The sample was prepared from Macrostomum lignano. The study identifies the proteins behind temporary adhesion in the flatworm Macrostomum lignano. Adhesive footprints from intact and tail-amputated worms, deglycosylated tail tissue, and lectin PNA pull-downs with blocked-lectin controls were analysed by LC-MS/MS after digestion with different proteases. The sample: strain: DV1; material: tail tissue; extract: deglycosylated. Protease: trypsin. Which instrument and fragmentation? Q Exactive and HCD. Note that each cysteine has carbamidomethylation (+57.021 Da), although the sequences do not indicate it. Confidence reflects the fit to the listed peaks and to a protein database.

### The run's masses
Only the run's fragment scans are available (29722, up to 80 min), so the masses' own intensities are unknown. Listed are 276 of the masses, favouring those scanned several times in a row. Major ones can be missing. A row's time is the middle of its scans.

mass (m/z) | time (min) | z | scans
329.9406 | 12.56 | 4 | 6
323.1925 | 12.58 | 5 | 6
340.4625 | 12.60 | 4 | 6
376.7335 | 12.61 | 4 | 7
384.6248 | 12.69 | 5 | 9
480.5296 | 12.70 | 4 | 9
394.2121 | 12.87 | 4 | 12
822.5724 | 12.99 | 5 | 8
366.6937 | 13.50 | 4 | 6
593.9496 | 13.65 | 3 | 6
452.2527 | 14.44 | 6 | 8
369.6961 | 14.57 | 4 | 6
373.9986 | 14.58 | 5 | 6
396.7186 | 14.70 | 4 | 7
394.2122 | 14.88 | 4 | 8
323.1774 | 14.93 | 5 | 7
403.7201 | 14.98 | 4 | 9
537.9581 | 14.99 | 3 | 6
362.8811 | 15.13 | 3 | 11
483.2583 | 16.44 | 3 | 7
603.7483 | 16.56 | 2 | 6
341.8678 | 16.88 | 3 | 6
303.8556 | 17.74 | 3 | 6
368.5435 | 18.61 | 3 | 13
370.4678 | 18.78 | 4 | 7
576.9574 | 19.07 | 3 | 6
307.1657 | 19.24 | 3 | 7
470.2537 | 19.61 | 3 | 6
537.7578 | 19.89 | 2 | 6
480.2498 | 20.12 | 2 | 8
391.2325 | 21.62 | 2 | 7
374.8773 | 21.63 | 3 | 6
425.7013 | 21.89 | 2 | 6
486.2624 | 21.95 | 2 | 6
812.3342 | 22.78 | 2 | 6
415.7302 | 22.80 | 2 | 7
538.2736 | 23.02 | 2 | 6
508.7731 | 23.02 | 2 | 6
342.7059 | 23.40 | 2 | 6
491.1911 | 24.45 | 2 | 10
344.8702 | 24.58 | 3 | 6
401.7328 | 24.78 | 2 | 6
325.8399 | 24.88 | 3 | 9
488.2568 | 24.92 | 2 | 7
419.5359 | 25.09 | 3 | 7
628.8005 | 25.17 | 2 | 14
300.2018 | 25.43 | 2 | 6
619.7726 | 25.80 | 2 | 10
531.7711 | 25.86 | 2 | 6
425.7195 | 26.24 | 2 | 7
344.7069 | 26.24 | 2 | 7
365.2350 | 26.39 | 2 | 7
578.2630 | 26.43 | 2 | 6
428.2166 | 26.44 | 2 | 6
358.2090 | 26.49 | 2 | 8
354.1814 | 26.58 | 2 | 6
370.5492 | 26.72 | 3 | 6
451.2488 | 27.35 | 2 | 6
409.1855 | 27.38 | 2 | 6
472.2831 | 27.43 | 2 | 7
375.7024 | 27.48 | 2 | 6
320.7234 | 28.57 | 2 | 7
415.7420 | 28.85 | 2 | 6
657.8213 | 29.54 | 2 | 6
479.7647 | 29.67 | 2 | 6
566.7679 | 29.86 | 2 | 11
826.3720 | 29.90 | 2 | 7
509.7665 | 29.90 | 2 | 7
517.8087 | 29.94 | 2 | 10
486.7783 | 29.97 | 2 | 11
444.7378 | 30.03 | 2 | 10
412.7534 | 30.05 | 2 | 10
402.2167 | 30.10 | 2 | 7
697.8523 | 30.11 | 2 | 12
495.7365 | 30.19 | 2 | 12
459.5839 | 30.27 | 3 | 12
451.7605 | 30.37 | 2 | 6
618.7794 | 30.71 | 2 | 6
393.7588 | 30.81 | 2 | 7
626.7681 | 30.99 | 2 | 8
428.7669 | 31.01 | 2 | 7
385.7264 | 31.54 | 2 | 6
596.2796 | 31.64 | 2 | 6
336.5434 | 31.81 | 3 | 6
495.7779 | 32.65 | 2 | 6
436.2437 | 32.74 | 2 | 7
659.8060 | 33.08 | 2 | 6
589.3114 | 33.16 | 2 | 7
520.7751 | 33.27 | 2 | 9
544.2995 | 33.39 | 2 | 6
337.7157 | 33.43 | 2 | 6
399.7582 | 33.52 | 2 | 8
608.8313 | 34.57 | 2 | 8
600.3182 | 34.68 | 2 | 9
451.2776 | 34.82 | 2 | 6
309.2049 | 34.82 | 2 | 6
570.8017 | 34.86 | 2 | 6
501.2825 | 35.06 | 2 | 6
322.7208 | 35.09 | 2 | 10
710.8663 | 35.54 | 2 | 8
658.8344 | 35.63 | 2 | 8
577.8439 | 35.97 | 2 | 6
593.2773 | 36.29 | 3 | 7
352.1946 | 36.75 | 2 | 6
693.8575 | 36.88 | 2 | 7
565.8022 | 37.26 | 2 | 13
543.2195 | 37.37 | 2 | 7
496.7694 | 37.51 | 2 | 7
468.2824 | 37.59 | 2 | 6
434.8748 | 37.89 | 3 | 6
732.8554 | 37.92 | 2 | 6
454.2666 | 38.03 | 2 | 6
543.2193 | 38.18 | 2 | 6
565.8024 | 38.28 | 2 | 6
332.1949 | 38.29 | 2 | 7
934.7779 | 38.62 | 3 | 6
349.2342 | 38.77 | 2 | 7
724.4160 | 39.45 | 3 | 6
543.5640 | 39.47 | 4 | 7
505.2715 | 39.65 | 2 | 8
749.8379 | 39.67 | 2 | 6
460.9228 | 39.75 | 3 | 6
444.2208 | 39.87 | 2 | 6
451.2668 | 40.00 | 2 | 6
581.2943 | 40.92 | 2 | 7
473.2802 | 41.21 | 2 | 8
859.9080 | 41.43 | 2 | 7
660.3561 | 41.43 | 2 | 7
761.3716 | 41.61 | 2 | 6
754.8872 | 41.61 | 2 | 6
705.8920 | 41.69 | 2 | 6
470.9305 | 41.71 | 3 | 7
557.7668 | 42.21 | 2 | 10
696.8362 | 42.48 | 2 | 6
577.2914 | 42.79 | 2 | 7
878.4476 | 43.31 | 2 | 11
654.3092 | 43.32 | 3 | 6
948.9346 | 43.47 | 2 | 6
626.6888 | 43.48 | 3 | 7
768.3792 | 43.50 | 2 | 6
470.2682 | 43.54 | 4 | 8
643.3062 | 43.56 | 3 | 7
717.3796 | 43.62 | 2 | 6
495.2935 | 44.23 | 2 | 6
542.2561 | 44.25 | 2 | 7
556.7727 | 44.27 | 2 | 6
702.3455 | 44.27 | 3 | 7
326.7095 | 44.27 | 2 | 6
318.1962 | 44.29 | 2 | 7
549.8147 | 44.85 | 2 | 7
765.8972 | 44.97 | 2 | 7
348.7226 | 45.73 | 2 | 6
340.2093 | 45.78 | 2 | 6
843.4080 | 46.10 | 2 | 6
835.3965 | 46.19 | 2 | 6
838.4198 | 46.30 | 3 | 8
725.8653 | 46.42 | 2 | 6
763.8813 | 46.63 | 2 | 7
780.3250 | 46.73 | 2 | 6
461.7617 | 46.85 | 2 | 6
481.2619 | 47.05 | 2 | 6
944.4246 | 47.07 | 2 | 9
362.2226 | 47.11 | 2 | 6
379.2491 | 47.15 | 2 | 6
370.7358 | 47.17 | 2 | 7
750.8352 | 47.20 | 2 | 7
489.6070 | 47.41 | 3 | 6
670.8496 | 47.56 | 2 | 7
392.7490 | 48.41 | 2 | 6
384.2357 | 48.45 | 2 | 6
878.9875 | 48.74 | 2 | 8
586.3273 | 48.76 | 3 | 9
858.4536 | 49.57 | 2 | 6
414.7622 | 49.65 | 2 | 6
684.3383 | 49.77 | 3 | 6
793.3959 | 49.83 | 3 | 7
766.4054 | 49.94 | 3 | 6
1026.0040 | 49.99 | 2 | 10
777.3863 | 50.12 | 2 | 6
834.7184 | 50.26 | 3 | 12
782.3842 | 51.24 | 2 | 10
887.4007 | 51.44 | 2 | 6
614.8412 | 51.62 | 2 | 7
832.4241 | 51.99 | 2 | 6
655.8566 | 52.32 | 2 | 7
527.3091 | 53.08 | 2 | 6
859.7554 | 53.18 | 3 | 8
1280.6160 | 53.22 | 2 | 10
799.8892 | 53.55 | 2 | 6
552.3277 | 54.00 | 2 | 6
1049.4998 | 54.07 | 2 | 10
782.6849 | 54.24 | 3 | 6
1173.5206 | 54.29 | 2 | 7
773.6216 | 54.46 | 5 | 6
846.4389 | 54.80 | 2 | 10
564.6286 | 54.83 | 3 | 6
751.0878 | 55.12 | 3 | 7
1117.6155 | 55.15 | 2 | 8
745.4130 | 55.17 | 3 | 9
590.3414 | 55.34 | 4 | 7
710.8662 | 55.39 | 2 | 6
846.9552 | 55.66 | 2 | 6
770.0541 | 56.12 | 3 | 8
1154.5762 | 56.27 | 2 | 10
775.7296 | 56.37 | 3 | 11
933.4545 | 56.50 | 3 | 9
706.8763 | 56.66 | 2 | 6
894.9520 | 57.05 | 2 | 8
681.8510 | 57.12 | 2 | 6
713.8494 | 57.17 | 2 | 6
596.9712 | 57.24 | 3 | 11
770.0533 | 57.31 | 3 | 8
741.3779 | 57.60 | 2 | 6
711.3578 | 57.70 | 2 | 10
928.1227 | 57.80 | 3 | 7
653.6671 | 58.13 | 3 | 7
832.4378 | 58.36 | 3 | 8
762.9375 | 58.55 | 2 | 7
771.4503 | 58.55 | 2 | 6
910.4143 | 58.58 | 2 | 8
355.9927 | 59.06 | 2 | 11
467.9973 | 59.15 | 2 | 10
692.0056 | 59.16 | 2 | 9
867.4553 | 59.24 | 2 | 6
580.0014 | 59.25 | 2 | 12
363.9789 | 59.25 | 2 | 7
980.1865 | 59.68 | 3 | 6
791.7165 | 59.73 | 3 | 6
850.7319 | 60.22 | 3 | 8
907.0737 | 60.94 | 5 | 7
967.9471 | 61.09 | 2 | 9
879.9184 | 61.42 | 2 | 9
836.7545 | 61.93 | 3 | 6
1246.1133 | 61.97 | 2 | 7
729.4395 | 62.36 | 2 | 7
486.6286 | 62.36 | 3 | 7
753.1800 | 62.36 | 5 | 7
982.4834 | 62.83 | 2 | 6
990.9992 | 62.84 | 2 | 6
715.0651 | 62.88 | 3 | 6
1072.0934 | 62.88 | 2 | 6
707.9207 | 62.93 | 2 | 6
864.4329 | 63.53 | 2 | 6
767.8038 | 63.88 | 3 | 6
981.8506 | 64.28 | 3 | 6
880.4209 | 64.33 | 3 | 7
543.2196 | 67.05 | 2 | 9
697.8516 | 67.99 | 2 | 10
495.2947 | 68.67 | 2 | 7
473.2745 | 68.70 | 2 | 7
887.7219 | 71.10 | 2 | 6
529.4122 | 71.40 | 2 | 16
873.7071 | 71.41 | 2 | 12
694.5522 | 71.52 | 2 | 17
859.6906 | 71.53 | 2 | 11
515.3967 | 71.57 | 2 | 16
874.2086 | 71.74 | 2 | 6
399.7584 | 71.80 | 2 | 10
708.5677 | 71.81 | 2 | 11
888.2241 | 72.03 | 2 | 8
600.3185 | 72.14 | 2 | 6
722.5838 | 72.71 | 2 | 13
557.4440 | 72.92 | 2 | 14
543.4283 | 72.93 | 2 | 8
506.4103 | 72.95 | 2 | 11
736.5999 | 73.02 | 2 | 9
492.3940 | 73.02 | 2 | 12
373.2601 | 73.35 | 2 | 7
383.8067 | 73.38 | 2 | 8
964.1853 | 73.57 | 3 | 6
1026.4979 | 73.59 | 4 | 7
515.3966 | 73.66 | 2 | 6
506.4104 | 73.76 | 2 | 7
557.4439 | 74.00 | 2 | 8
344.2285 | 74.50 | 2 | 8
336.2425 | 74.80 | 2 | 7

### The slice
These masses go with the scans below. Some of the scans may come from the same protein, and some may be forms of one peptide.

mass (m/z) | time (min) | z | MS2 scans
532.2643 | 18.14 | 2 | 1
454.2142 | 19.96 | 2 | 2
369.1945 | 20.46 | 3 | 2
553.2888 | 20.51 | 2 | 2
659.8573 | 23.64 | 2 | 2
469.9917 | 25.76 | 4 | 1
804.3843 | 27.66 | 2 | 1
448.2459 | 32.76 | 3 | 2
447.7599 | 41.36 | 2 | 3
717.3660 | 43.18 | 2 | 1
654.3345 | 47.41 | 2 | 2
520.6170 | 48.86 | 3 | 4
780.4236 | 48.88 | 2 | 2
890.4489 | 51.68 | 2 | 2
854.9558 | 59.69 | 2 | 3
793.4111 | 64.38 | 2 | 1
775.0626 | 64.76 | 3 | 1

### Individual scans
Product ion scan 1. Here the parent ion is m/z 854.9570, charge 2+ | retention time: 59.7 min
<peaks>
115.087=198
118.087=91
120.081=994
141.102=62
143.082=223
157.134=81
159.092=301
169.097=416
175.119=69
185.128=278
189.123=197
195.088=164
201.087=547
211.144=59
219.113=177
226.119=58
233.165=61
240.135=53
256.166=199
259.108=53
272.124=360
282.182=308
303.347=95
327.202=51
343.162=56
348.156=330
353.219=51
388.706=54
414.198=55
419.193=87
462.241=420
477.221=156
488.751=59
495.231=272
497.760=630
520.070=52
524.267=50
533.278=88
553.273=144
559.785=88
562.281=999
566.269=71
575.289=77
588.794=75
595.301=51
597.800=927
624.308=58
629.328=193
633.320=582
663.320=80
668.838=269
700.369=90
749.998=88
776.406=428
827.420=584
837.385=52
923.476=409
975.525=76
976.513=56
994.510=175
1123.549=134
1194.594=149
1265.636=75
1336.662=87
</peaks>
Peak annotations: none
First choice: unknown

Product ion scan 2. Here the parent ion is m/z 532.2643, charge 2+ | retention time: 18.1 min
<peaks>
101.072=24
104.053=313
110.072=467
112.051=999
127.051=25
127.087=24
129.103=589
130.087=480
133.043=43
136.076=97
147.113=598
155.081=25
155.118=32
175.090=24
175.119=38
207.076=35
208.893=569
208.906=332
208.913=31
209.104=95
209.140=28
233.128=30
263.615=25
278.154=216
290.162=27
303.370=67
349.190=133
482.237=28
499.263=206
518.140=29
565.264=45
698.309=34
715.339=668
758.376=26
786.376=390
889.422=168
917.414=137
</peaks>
Peak annotations: y1 +K at 147.113; y2 +M at 278.154; y3 +A at 349.190; y5 +TD at 565.264; b4 at 499.263; b6 +TD at 715.339; b7 +A at 786.376; b8 +M at 917.414; y1-H2O at 129.103; y1-NH3 at 130.087; b4-NH3 at 482.237; b6-NH3 at 698.309; a7 at 758.376; a8 at 889.422; imm(M) at 104.053
First choice: RLNDTDAMK (confidence 0.85)
From: ATP synthase subunit alpha (A0A1I8I806)

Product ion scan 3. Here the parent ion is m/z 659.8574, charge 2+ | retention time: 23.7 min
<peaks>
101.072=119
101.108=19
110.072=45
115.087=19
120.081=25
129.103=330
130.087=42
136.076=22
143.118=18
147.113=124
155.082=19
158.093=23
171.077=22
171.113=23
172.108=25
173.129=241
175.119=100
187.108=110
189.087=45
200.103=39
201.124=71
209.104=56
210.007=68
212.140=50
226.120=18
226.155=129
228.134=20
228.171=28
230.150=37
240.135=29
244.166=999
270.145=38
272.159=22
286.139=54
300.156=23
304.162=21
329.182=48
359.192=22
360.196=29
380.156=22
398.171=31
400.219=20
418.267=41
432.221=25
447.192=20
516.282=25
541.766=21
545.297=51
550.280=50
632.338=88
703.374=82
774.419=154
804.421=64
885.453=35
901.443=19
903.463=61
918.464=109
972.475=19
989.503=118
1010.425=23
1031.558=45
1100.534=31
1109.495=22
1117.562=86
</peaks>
Peak annotations: y1 +K at 147.113; y4 +TGI at 418.267; y7 +PMQ at 774.419; y8 +E at 903.463; y9 +K at 1031.558; y9++ at 516.282; b2 +TS at 189.087; b5 +VKE at 545.297; b8 +PMQ at 901.443; y1-H2O at 129.103; y1-NH3 at 130.087; y8-H2O at 885.453; b2-H2O at 171.077; b3-H2O at 270.145; imm(Q) at 101.072; imm(K) at 101.108
First choice: TSVKEPMQTGIK (confidence 0.99)
From: ATP synthase subunit alpha (A0A1I8I806)

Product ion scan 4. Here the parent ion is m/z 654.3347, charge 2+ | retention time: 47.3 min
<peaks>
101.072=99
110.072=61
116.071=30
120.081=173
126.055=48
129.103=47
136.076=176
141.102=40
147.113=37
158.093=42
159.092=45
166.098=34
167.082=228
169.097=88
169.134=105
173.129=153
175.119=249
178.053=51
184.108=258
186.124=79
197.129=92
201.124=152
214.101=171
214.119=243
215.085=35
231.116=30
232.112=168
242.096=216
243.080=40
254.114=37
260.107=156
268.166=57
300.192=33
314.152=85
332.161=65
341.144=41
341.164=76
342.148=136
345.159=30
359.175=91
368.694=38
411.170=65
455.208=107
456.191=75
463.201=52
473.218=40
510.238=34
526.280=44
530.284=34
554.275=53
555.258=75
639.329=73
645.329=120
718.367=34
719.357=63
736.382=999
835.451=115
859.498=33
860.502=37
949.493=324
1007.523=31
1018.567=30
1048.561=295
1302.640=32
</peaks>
Peak annotations: y1 +R at 175.119; y5 at 639.329; y6 +P at 736.382; y6++ at 368.694; y7 +V at 835.451; y8 +N at 949.493; y9 +V at 1048.561; b2 +QM at 260.107; b3 +V at 359.175; b4 +N at 473.218; y1-NH3 at 158.093; y6-H2O at 718.367; y6-NH3 at 719.357; b2-H2O at 242.096; b2-NH3 at 243.080; b3-H2O at 341.164; b3-NH3 at 342.148; b4-H2O at 455.208; b4-NH3 at 456.191; b5-H2O at 554.275; b5-NH3 at 555.258; a1 at 101.072; a2 at 232.112; prec-H2O++ at 645.329; internal VP-CO at 169.134; internal VN-CO at 186.124; internal VP at 197.129; internal VN at 214.119; internal MV at 231.116; internal PSF-H2O at 314.152; internal PSF at 332.161; internal MVN at 345.159; internal PSFM at 463.201; imm(F) at 120.081
First choice: QMVNVPSFMVR (confidence 0.99)
From: Small ribosomal subunit protein uS4 (A0A1I8HPE0)

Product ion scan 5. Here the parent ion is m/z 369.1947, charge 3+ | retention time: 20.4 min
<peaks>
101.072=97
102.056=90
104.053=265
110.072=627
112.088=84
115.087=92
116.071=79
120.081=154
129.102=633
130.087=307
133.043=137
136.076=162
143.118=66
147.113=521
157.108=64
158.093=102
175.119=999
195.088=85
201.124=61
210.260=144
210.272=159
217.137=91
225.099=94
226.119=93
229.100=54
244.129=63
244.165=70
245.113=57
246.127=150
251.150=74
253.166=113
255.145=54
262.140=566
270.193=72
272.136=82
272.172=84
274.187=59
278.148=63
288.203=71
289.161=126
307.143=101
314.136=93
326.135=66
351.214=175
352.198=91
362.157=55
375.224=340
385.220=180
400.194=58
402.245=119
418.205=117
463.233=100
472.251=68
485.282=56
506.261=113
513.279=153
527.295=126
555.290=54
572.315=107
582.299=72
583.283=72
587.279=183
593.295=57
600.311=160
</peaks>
Peak annotations: y1 +K at 147.113; y2 +D at 262.140; y3 +I at 375.224; y4 +M at 506.261; y5 +S at 593.295; b2 +IR at 270.193; b3 +D at 385.220; b4 +Q at 513.279; b5 +S at 600.311; y1-H2O at 129.102; y1-NH3 at 130.087; y2-H2O at 244.129; y2-NH3 at 245.113; b2-NH3 at 253.166; b5-H2O at 582.299; b5-NH3 at 583.283; a4 at 485.282; a5 at 572.315; internal RDQ at 400.194; imm(Q) at 101.072; imm(M) at 104.053; imm(R-NH3) at 112.088
First choice: IRDQSMIDK (confidence 0.99)
From: ATP synthase subunit alpha (A0A1I8I806)

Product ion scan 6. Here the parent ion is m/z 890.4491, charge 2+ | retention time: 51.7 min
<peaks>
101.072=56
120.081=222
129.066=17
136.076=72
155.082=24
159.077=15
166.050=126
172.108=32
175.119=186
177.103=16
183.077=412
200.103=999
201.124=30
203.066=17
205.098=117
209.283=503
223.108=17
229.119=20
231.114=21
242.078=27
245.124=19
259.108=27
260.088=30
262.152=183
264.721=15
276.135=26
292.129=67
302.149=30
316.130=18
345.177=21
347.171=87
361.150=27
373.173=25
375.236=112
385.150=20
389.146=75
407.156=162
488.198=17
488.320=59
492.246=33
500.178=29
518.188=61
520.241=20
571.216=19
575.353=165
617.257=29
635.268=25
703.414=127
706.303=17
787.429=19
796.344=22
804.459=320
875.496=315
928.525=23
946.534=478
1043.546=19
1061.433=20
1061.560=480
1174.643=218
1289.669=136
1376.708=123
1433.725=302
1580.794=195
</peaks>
Peak annotations: y1 +R at 175.119; y2 +S at 262.152; y3 +L at 375.236; y4 +L at 488.320; y5 +S at 575.353; y6 +Q at 703.414; y7 +T at 804.459; y8 +A at 875.496; y9 +A at 946.534; y10 +D at 1061.560; y11 +L at 1174.643; y12 +D at 1289.669; y13 +S at 1376.708; y14 +G at 1433.725; y15 +F at 1580.794; b2 +AQ at 200.103; b3 +F at 347.171; y2-NH3 at 245.124; y7-NH3 at 787.429; y9-H2O at 928.525; y10-H2O at 1043.546; b2-NH3 at 183.077; a2 at 172.108; internal FG-CO at 177.103; internal SL at 201.124; internal SD at 203.066; internal FG at 205.098; internal DL at 229.119; internal GSD-H2O at 242.078; internal GSD at 260.088; internal QF at 276.135; internal FGS at 292.129; internal GSDL at 373.173; internal FGSD at 407.156; imm(Q) at 101.072; imm(F) at 120.081
First choice: AQFGSDLDAATQSLLSR (confidence 0.99)
From: ATP synthase subunit alpha (A0A1I8I806)

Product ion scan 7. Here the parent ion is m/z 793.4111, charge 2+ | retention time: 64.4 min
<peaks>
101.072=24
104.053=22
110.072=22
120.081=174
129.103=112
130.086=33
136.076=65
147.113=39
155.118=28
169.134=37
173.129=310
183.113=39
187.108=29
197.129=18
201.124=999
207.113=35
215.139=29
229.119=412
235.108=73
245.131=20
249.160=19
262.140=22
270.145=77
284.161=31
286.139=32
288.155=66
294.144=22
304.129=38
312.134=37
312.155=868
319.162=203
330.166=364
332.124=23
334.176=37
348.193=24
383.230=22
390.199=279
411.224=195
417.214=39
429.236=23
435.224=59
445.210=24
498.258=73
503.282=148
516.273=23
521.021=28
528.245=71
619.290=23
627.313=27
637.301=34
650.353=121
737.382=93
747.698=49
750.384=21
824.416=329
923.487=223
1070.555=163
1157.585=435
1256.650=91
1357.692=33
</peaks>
Peak annotations: y1 +K at 147.113; y2 +D at 262.140; y3 +G at 319.162; y4 +A at 390.199; y5 +L at 503.282; y6 +F at 650.353; y7 +S at 737.382; y8 +S at 824.416; y9 +V at 923.487; y10 +F at 1070.555; y11 +S at 1157.585; y12 +V at 1256.650; y13 +T at 1357.692; b2 +DI at 229.119; b3 +T at 330.166; b4 +V at 429.236; y1-H2O at 129.103; y1-NH3 at 130.086; b3-H2O at 312.155; b4-H2O at 411.224; b5-H2O at 498.258; a2 at 201.124; internal VS at 187.108; internal IT-H2O at 197.129; internal SF-CO at 207.113; internal IT at 215.139; internal SF at 235.108; internal TVS-H2O at 270.145; internal TVS at 288.155; internal VSF at 334.176; internal SFL at 348.193; internal TVSF at 435.224; imm(F) at 120.081
First choice: DITVSFVSSFLAGDK (confidence 0.99)
From: ATP synthase subunit alpha (A0A1I8I806)

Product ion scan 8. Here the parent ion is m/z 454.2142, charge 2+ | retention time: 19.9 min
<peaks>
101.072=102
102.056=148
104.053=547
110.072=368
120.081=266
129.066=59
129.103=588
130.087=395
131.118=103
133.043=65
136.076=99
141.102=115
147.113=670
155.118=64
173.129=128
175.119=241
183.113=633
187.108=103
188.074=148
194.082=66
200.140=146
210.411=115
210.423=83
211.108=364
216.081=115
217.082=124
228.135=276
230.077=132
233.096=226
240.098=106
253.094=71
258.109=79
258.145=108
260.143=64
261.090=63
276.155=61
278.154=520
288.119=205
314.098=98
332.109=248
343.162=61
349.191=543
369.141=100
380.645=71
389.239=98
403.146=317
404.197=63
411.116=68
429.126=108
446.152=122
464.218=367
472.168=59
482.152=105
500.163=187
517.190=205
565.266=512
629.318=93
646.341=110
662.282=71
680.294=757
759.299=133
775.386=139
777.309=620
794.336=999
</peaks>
Compared with scan 2, this peptide measures about 156.10 Da lighter. Shared peaks include that scan's y1, y2, y3 and y5. Shifted by that mass: that scan's b4 to 343.162 (b3 here).
Peak annotations: y1 +K at 147.113; y2 +M at 278.154; y3 +A at 349.191; y4 +D at 464.218; y5 +T at 565.266; y6 +D at 680.294; y7 +N at 794.336; b2 +LN at 228.135; b3 +D at 343.162; y1-H2O at 129.103; y1-NH3 at 130.087; y2-H2O at 260.143; y6-H2O at 662.282; y7-NH3 at 777.309; b2-NH3 at 211.108; a2 at 200.140; internal DT at 217.082; internal ND at 230.077; internal TDA at 288.119; internal DTD-H2O at 314.098; internal DTD at 332.109; internal DTDA at 403.146; internal NDTD at 446.152; imm(M) at 104.053
First choice: LNDTDAMK (confidence 0.99)
From: ATP synthase subunit alpha (A0A1I8I806)

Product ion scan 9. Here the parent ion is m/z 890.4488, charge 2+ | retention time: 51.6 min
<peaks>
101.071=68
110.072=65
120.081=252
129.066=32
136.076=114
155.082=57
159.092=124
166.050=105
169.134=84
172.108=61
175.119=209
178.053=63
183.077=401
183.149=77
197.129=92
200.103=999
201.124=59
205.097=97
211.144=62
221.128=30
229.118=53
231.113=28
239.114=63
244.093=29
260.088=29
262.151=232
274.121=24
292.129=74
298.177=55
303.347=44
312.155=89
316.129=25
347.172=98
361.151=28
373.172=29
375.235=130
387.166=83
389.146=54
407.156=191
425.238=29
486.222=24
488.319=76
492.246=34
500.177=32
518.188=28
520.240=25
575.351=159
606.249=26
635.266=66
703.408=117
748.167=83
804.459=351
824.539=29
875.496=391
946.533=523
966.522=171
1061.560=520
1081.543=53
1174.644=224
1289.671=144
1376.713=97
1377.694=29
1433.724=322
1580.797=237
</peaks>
The same precursor as scan 6 and at about the same time. The peaks in common include that scan's y8, y9, y10, y11, y12, y13, y14 and y15.
Peak annotations: y1 +R at 175.119; y2 +S at 262.151; y3 +L at 375.235; y4 +L at 488.319; y5 +S at 575.351; y6 +Q at 703.408; y7 +T at 804.459; y8 +A at 875.496; y9 +A at 946.533; y10 +D at 1061.560; y11 +L at 1174.644; y12 +D at 1289.671; y13 +S at 1376.713; y14 +G at 1433.724; y15 +F at 1580.797; b2 +AQ at 200.103; b3 +F at 347.172; b6 +GSD at 606.249; b2-NH3 at 183.077; b4-NH3 at 387.166; a2 at 172.108; internal SL at 201.124; internal FG at 205.097; internal DL at 229.118; internal GSD at 260.088; internal FGS-H2O at 274.121; internal FGS at 292.129; internal GSDL at 373.172; internal FGSD at 407.156; imm(Q) at 101.071; imm(F) at 120.081
First choice: AQFGSDLDAATQSLLSR (confidence 0.99)
From: ATP synthase subunit alpha (A0A1I8I806)

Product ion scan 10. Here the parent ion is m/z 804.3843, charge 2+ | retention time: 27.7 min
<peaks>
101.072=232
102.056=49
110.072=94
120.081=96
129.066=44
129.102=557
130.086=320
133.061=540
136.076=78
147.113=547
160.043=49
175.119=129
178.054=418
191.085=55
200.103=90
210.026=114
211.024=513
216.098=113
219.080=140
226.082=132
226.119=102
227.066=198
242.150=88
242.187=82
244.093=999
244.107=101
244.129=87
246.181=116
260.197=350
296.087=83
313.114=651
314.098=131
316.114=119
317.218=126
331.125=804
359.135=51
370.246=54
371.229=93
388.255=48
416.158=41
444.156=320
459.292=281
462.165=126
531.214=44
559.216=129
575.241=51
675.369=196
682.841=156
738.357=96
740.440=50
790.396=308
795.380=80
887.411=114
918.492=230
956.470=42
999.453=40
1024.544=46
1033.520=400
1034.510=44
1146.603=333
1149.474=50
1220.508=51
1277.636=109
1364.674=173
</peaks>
Peak annotations: y1 +K at 147.113; y2 +L at 260.197; y3 +Q at 388.255; y4 +A at 459.292; y6 +SE at 675.369; y7 +D at 790.396; y8 +K at 918.492; y9 +D at 1033.520; y10 +I at 1146.603; y11 +M at 1277.636; y12 +S at 1364.674; y12++ at 682.841; b2 +DQ at 244.093; b3 +S at 331.125; b4 +M at 462.165; b10 at 1149.474; b11 +A at 1220.508; y1-H2O at 129.102; y1-NH3 at 130.086; y2-H2O at 242.187; y3-H2O at 370.246; y3-NH3 at 371.229; y13-NH3++ at 738.357; b2-H2O at 226.082; b2-NH3 at 227.066; b3-H2O at 313.114; b3-NH3 at 314.098; b4-H2O at 444.156; a2 at 216.098; prec-H2O++ at 795.380; internal SM-CO at 191.085; internal AQ at 200.103; internal SM at 219.080; internal QL at 242.150; internal DK at 244.129; imm(Q) at 101.072; imm(E) at 102.056
First choice: DQSMIDKDSEAQLK (confidence 0.99)
From: ATP synthase subunit alpha (A0A1I8I806)

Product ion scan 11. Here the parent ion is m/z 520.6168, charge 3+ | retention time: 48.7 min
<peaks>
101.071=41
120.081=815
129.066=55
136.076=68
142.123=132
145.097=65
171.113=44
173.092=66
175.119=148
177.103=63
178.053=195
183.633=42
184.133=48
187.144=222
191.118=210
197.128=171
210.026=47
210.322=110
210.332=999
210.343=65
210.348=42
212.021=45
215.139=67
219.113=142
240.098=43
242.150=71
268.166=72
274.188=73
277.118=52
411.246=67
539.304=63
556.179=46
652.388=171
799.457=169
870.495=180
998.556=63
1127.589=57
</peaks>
Peak annotations: y1 +R at 175.119; y2 +V at 274.188; y3 +H at 411.246; y4 +Q at 539.304; y5 +L at 652.388; y6 +F at 799.457; y7 +A at 870.495; y8 +Q at 998.556; y9 +E at 1127.589; b2 +IT at 215.139; b2-H2O at 197.128; b3-H2O at 268.166; a2 at 187.144; internal TA-CO at 145.097; internal TA at 173.092; internal AF-CO at 191.118; internal AF at 219.113; internal LQ at 242.150; internal FE at 277.118; imm(Q) at 101.071; imm(F) at 120.081
First choice: ITAFEQAFLQHVR (confidence 0.99)
From: ATP synthase subunit alpha (A0A1I8I806)

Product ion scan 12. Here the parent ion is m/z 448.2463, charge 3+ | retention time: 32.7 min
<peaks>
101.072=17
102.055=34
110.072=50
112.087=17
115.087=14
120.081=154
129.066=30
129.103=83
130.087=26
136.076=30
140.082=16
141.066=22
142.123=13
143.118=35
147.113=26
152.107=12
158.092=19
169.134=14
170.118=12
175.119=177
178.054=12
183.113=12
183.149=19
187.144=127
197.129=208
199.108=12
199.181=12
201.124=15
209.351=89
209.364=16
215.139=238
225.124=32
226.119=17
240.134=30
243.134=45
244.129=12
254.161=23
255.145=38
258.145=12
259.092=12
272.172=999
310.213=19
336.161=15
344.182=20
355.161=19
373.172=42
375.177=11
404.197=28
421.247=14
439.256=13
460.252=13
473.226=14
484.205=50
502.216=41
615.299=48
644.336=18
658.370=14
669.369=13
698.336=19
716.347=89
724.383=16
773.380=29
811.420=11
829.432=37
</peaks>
Peak annotations: y1 +R at 175.119; y2 +P at 272.172; y5 +EKD at 644.336; y6 +E at 773.380; b2 +EL at 243.134; y1-NH3 at 158.092; y2-H2O at 254.161; y2-NH3 at 255.145; b2-H2O at 225.124; b4-H2O at 439.256; a1 at 102.055; a2 at 215.139; internal EK-H2O at 240.134; internal KD at 244.129; internal EK at 258.145; internal EE at 259.092; internal TLE at 344.182; internal EKD-H2O at 355.161; internal EKD at 373.172; internal TLEE at 473.226; internal EEKD at 502.216; imm(R-NH3) at 112.087
First choice: ELLTLEEKDPR (confidence 0.99)
From: Small ribosomal subunit protein uS4 (A0A1I8HPE0)

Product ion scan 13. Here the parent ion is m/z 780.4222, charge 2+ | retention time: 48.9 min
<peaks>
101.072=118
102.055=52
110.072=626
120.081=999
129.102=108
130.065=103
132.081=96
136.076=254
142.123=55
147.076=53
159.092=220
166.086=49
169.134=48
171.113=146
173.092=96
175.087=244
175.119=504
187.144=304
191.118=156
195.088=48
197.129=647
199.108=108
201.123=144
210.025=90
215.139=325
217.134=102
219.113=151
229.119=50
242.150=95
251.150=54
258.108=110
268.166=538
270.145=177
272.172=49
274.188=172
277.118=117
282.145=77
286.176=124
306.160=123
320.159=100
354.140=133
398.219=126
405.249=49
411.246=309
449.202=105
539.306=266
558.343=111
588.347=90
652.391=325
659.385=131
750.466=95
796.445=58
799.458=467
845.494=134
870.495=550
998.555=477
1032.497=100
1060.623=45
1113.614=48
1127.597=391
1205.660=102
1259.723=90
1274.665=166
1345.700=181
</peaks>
Same neutral mass as scan 11, in a different charge state and at about the same time. The peaks in common include scan 11's y2, y3, y4, y5, y6, y7, y8 and y9.
Peak annotations: y1 +R at 175.119; y2 +V at 274.188; y3 +H at 411.246; y4 +Q at 539.306; y5 +L at 652.391; y6 +F at 799.458; y7 +A at 870.495; y8 +Q at 998.555; y9 +E at 1127.597; y10 +F at 1274.665; y11 +A at 1345.700; b2 +IT at 215.139; b3 +A at 286.176; b2-H2O at 197.129; b3-H2O at 268.166; a2 at 187.144; internal TA at 173.092; internal AF-CO at 191.118; internal AF at 219.113; internal LQ at 242.150; internal EQ at 258.108; internal FE at 277.118; internal TAF at 320.159; internal TAFE at 449.202; imm(Q) at 101.072; imm(E) at 102.055; imm(H) at 110.072; imm(F) at 120.081
First choice: ITAFEQAFLQHVR (confidence 0.99)
From: ATP synthase subunit alpha (A0A1I8I806)

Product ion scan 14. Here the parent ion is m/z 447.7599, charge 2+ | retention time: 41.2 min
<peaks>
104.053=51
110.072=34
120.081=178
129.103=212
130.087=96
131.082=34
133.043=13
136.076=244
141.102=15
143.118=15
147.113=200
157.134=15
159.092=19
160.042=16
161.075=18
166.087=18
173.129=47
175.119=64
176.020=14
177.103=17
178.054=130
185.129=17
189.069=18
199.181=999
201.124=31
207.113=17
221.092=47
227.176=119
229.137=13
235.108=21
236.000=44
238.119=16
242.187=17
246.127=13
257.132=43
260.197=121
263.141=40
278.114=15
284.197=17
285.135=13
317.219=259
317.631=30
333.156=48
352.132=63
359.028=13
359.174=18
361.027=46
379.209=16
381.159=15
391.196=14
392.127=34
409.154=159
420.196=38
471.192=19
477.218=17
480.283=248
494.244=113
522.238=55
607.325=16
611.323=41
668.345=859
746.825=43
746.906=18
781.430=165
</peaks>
Peak annotations: y1 +K at 147.113; y2 +L at 260.197; y3 +G at 317.219; y4 +Y at 480.283; y5 +M at 611.323; y6 +G at 668.345; y7 +I at 781.430; b2 +LI at 227.176; b3 +G at 284.197; y1-H2O at 129.103; y1-NH3 at 130.087; y2-H2O at 242.187; a2 at 199.181; internal GM-CO at 161.075; internal GM at 189.069; internal YG at 221.092; internal GMY at 352.132; internal GMYG at 409.154; imm(M) at 104.053; imm(Y) at 136.076
First choice: LIGMYGLK (confidence 0.99)
From: Small ribosomal subunit protein uS4 (A0A1I8HPE0)

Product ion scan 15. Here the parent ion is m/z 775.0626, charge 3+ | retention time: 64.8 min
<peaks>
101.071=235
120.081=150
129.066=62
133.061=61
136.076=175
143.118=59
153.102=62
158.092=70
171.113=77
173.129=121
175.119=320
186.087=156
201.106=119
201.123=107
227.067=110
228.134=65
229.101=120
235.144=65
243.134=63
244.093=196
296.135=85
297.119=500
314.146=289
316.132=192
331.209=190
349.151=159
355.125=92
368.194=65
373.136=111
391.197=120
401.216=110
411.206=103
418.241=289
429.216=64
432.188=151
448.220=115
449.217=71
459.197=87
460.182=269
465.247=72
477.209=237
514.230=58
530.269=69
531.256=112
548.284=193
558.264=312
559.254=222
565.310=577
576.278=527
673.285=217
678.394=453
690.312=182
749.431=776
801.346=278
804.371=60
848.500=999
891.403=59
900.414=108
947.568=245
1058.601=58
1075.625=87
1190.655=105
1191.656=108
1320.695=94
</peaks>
Peak annotations: y1 +R at 175.119; y3 +GV at 331.209; y4 +S at 418.241; y5 +F at 565.310; y6 +I at 678.394; y7 +A at 749.431; y8 +V at 848.500; y9 +V at 947.568; y10 +Q at 1075.625; y11 +D at 1190.655; b2 +QG at 186.087; b3 +Q at 314.146; b4 +Y at 477.209; b5 +V at 576.278; b7 +PM at 804.371; b8 +S at 891.403; y4-NH3 at 401.216; y5-NH3 at 548.284; y10-NH3 at 1058.601; b3-H2O at 296.135; b3-NH3 at 297.119; b4-H2O at 459.197; b4-NH3 at 460.182; b5-H2O at 558.264; b5-NH3 at 559.254; a1 at 101.071; a2 at 158.092; a4 at 449.217; internal VA-CO at 143.118; internal VA at 171.113; internal SI-CO at 173.129; internal PM-CO at 201.106; internal SI at 201.123; internal QV at 228.134; internal PM at 229.101; internal IE at 243.134; internal DQ at 244.093; internal PMS at 316.132; internal GQY at 349.151; internal EDQ-H2O at 355.125; internal EDQ at 373.136; internal QYV at 391.197; internal PMSI at 429.216; internal GQYV at 448.220; internal PMSIED at 673.285; imm(F) at 120.081; imm(Y) at 136.076; y11 iso1 at 1191.656
First choice: QGQYVPMSIEDQVVAIFSGVR (confidence 0.99)
From: ATP synthase subunit alpha (A0A1I8I806)

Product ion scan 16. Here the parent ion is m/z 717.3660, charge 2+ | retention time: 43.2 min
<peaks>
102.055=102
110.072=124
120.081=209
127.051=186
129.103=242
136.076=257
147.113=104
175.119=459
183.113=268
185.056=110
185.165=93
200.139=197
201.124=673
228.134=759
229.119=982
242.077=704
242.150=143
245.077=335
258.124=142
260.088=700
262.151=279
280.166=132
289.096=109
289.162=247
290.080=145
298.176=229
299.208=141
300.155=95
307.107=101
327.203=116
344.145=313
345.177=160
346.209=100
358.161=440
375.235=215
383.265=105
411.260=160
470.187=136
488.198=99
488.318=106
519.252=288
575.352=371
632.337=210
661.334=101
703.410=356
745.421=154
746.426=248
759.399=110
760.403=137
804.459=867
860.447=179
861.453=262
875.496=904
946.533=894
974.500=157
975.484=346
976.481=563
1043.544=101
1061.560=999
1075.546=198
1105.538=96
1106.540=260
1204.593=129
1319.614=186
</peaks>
Relative to scan 9, the neutral mass is about 346.17 Da lighter. Shared peaks include scan 9's y3, y4, y5, y6, y7, y8, y9 and y10. Shifted by that mass: that scan's b6 to 260.088 (b3 here).
Peak annotations: y1 +R at 175.119; y2 +S at 262.151; y3 +L at 375.235; y4 +L at 488.318; y5 +S at 575.352; y6 +Q at 703.410; y7 +T at 804.459; y8 +A at 875.496; y9 +A at 946.533; y10 +D at 1061.560; b3 +GSD at 260.088; b5 +LD at 488.198; y10-H2O at 1043.544; b2-H2O at 127.051; b3-H2O at 242.077; b5-H2O at 470.187; internal SL-H2O at 183.113; internal SL at 201.124; internal DL at 229.119; internal LDA at 300.155; internal DLD at 344.145
First choice: GSDLDAATQSLLSR (confidence 0.99)
From: ATP synthase subunit alpha (A0A1I8I806)

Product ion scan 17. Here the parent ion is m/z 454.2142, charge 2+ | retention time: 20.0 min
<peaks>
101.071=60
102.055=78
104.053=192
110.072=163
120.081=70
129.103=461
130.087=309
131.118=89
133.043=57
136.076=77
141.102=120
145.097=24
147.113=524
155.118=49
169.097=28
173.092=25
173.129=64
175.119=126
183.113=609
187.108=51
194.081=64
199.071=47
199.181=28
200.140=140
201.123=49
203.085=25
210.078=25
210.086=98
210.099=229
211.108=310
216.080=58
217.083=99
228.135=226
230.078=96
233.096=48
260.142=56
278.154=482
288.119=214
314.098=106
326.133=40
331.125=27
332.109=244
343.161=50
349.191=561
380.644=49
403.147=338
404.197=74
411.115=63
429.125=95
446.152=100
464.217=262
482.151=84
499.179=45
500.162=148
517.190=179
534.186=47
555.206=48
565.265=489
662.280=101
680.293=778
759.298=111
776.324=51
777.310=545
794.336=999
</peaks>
Same precursor as scan 8 and at about the same time. Recurring here: that scan's b3, y1, y2, y3, y4, y5, y6 and y7.
Peak annotations: y1 +K at 147.113; y2 +M at 278.154; y3 +A at 349.191; y4 +D at 464.217; y5 +T at 565.265; y6 +D at 680.293; y7 +N at 794.336; b2 +LN at 228.135; b3 +D at 343.161; y1-H2O at 129.103; y1-NH3 at 130.087; y2-H2O at 260.142; y6-H2O at 662.280; y7-H2O at 776.324; y7-NH3 at 777.310; b2-NH3 at 211.108; b3-NH3 at 326.133; a2 at 200.140; internal DT-H2O at 199.071; internal AM at 203.085; internal DT at 217.083; internal ND at 230.078; internal TDA at 288.119; internal DTD-H2O at 314.098; internal NDT at 331.125; internal DTD at 332.109; internal DTDA at 403.147; internal NDTD at 446.152; imm(M) at 104.053
First choice: LNDTDAMK (confidence 0.99)
From: ATP synthase subunit alpha (A0A1I8I806)

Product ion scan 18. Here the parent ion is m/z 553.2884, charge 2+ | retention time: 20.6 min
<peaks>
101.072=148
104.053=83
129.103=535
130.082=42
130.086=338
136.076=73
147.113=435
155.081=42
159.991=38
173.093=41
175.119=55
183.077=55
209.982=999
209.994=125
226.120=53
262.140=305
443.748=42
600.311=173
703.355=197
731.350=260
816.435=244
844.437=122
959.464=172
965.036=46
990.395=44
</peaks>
Same neutral mass as scan 5, in a different charge state and at about the same time. Shared peaks include scan 5's b5, y1 and y2.
Peak annotations: y1 +K at 147.113; y2 +D at 262.140; b5 at 600.311; b6 +M at 731.350; b7 +I at 844.437; b8 +D at 959.464; y1-H2O at 129.103; y1-NH3 at 130.086; a6 at 703.355; imm(Q) at 101.072; imm(M) at 104.053
First choice: IRDQSMIDK (confidence 0.98)
From: ATP synthase subunit alpha (A0A1I8I806)

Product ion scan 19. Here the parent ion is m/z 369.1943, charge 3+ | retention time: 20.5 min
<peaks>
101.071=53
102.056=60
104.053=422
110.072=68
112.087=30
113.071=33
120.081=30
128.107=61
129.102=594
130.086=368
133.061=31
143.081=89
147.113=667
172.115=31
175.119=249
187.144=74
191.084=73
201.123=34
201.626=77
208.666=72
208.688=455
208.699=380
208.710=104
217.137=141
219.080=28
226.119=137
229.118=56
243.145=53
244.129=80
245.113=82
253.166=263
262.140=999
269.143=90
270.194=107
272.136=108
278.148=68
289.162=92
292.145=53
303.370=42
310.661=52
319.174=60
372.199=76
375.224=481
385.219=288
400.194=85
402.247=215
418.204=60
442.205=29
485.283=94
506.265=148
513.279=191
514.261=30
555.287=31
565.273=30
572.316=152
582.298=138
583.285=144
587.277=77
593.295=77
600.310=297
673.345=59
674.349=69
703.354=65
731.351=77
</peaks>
Same neutral mass as scan 18, in a different charge state and at about the same time. The peaks in common include scan 18's b5, b6, y1 and y2.
Peak annotations: y1 +K at 147.113; y2 +D at 262.140; y3 +I at 375.224; y4 +M at 506.265; y5 +S at 593.295; b2 +IR at 270.194; b3 +D at 385.219; b4 +Q at 513.279; b5 +S at 600.310; b6 +M at 731.351; y1-H2O at 129.102; y1-NH3 at 130.086; y2-H2O at 244.129; y2-NH3 at 245.113; b2-NH3 at 253.166; b5-H2O at 582.298; b5-NH3 at 583.285; b5-NH3++ at 292.145; a4 at 485.283; a5 at 572.316; a6 at 703.354; internal SM-CO at 191.084; internal ID-CO at 201.123; internal SM at 219.080; internal ID at 229.118; internal RD at 272.136; internal RDQ at 400.194; imm(Q) at 101.071; imm(M) at 104.053; imm(R-NH3) at 112.087
First choice: IRDQSMIDK (confidence 0.99)
From: ATP synthase subunit alpha (A0A1I8I806)

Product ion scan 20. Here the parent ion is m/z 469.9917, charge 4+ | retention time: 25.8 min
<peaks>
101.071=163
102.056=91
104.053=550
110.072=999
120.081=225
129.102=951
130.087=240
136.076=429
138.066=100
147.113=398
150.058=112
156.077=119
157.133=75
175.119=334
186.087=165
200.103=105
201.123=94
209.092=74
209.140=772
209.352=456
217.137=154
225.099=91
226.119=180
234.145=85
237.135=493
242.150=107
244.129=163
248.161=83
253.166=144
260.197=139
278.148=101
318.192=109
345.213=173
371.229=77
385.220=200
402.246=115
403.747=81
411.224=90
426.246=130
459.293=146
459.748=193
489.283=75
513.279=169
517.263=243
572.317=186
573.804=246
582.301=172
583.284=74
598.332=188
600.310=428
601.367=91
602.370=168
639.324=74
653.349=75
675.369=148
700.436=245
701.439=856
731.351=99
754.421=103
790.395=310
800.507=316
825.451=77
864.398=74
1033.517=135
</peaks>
Against scan 10, this peptide measures about 269.18 Da heavier. Shared peaks include scan 10's y1, y2, y4, y6, y7 and y9. Shifted by that mass: scan 10's b2 to 513.279 (b4 here), b3 to 600.310 (b5 here), b4 to 731.351 (b6 here).
Peak annotations: y1 +K at 147.113; y2 +L at 260.197; y4 +AQ at 459.293; y6 +SE at 675.369; y7 +D at 790.395; y8++ +K at 459.748; y9 +D at 1033.517; y9++ at 517.263; y10++ +I at 573.804; y11++ +M at 639.324; b3 +IRD at 385.220; b4 +Q at 513.279; b5 +S at 600.310; b6 +M at 731.351; y1-H2O at 129.102; y1-NH3 at 130.087; y3-NH3 at 371.229; b2-NH3 at 253.166; b5-H2O at 582.301; b5-NH3 at 583.284; a5 at 572.317; imm(Q) at 101.071; imm(E) at 102.056; imm(M) at 104.053
First choice: IRDQSMIDKDSEAQLK (confidence 0.99)
From: ATP synthase subunit alpha (A0A1I8I806)

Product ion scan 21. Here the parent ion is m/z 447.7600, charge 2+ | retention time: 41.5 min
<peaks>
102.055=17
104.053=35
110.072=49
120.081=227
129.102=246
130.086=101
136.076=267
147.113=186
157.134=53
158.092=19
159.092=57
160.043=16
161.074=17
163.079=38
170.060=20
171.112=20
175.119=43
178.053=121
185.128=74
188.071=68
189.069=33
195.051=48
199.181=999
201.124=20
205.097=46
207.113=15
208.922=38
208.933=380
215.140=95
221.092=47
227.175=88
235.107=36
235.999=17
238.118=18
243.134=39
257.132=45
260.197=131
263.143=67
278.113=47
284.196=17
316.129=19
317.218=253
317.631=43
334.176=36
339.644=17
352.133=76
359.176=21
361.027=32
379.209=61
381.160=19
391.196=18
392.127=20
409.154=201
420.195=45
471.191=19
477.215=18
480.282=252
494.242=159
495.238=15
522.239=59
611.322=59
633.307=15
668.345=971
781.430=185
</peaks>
Same precursor as scan 14 and at about the same time. Recurring here: that scan's b3, y1, y2, y3, y4, y5, y6 and y7.
Peak annotations: y1 +K at 147.113; y2 +L at 260.197; y3 +G at 317.218; y4 +Y at 480.282; y5 +M at 611.322; y6 +G at 668.345; y7 +I at 781.430; b2 +LI at 227.175; b3 +G at 284.196; y1-H2O at 129.102; y1-NH3 at 130.086; a2 at 199.181; internal GM-CO at 161.074; internal IG at 171.112; internal GM at 189.069; internal YG at 221.092; internal YGL at 334.176; internal GMY at 352.133; internal GMYG at 409.154; imm(M) at 104.053; imm(Y) at 136.076
First choice: LIGMYGLK (confidence 0.99)
From: Small ribosomal subunit protein uS4 (A0A1I8HPE0)

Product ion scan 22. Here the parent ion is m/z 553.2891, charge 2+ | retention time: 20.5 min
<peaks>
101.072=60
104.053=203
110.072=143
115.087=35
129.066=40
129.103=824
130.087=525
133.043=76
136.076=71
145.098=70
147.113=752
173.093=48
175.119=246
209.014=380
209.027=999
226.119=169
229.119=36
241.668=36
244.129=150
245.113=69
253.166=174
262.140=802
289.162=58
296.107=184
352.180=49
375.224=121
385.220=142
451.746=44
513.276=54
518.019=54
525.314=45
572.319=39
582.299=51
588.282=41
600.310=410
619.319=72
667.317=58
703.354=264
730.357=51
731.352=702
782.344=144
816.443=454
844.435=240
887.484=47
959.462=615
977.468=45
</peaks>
Same neutral mass as scan 5, in a different charge state and at about the same time. The peaks in common include that scan's b3, b4, b5, y1, y2 and y3.
Peak annotations: y1 +K at 147.113; y2 +D at 262.140; y3 +I at 375.224; b3 +IRD at 385.220; b4 +Q at 513.276; b5 +S at 600.310; b6 +M at 731.352; b7 +I at 844.435; b8 +D at 959.462; y1-H2O at 129.103; y1-NH3 at 130.087; y2-H2O at 244.129; y2-NH3 at 245.113; y6-H2O++ at 352.180; b2-NH3 at 253.166; b5-H2O at 582.299; a5 at 572.319; a6 at 703.354; a7 at 816.443; internal ID at 229.119; imm(Q) at 101.072; imm(M) at 104.053
First choice: IRDQSMIDK (confidence 0.99)
From: ATP synthase subunit alpha (A0A1I8I806)

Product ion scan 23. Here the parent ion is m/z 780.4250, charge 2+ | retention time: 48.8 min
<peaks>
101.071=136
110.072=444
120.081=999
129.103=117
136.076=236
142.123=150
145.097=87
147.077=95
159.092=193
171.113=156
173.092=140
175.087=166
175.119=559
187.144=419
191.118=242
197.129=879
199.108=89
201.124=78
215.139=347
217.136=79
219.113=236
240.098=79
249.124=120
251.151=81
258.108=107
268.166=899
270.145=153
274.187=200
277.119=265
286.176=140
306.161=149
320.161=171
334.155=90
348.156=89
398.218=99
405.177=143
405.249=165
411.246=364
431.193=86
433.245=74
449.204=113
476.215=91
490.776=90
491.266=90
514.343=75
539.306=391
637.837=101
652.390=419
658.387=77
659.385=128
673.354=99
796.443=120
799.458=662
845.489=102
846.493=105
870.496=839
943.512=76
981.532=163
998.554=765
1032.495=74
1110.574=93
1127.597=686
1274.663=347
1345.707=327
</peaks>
The same precursor as scan 13 and at about the same time. The peaks in common include that scan's y4, y5, y6, y7, y8, y9, y10 and y11.
Peak annotations: y1 +R at 175.119; y2 +V at 274.187; y3 +H at 411.246; y4 +Q at 539.306; y5 +L at 652.390; y6 +F at 799.458; y7 +A at 870.496; y8 +Q at 998.554; y9 +E at 1127.597; y10 +F at 1274.663; y10++ at 637.837; y11 +A at 1345.707; y11++ at 673.354; b2 +IT at 215.139; b3 +A at 286.176; b4 +F at 433.245; y8-NH3 at 981.532; y8-NH3++ at 491.266; y9-NH3 at 1110.574; b2-H2O at 197.129; b3-H2O at 268.166; a2 at 187.144; a4 at 405.249; internal TA-CO at 145.097; internal TA at 173.092; internal AF-CO at 191.118; internal AF at 219.113; internal EQ-H2O at 240.098; internal FE-CO at 249.124; internal EQ at 258.108; internal FE at 277.119; internal TAF at 320.161; internal AFE at 348.156; internal FEQ at 405.177; internal TAFE at 449.204; internal AFEQ at 476.215; imm(Q) at 101.071; imm(H) at 110.072; imm(F) at 120.081
First choice: ITAFEQAFLQHVR (confidence 0.99)
From: ATP synthase subunit alpha (A0A1I8I806)

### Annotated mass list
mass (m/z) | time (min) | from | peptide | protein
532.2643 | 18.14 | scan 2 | RLNDTDAMK | ATP synthase subunit alpha (A0A1I8I806)
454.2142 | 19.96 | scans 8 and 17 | LNDTDAMK | ATP synthase subunit alpha (A0A1I8I806)
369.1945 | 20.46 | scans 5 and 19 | IRDQSMIDK | ATP synthase subunit alpha (A0A1I8I806)
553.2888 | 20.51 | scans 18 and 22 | IRDQSMIDK | ATP synthase subunit alpha (A0A1I8I806)
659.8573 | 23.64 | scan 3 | TSVKEPMQTGIK | ATP synthase subunit alpha (A0A1I8I806)
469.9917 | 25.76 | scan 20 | IRDQSMIDKDSEAQLK | ATP synthase subunit alpha (A0A1I8I806)
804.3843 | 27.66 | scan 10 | DQSMIDKDSEAQLK | ATP synthase subunit alpha (A0A1I8I806)
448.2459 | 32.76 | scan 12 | ELLTLEEKDPR | Small ribosomal subunit protein uS4 (A0A1I8HPE0)
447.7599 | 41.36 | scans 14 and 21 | LIGMYGLK | Small ribosomal subunit protein uS4 (A0A1I8HPE0)
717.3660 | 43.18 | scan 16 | GSDLDAATQSLLSR | ATP synthase subunit alpha (A0A1I8I806)
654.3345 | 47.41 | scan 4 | QMVNVPSFMVR | Small ribosomal subunit protein uS4 (A0A1I8HPE0)
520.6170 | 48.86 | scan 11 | ITAFEQAFLQHVR | ATP synthase subunit alpha (A0A1I8I806)
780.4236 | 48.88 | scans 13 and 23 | ITAFEQAFLQHVR | ATP synthase subunit alpha (A0A1I8I806)
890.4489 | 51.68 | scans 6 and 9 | AQFGSDLDAATQSLLSR | ATP synthase subunit alpha (A0A1I8I806)
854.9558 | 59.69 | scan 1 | unknown | -
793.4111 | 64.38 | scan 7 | DITVSFVSSFLAGDK | ATP synthase subunit alpha (A0A1I8I806)
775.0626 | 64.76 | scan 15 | QGQYVPMSIEDQVVAIFSGVR | ATP synthase subunit alpha (A0A1I8I806)

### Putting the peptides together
- Scans 2, 3, 5, 6, 7, 8, 9, 10, 11, 13, 15, 16, 17, 18, 19, 20, 22 and 23: 11 peptides of ATP synthase subunit alpha (A0A1I8I806). These scans cover residues 613-624, 692-700, 877-893, 903-923, 934-946 and 956-986 of its 986 residues.
- Scans 4, 12, 14 and 21: 3 peptides of Small ribosomal subunit protein uS4 (A0A1I8HPE0). These scans cover residues 30-37, 58-68 and 139-149 of its 946 residues.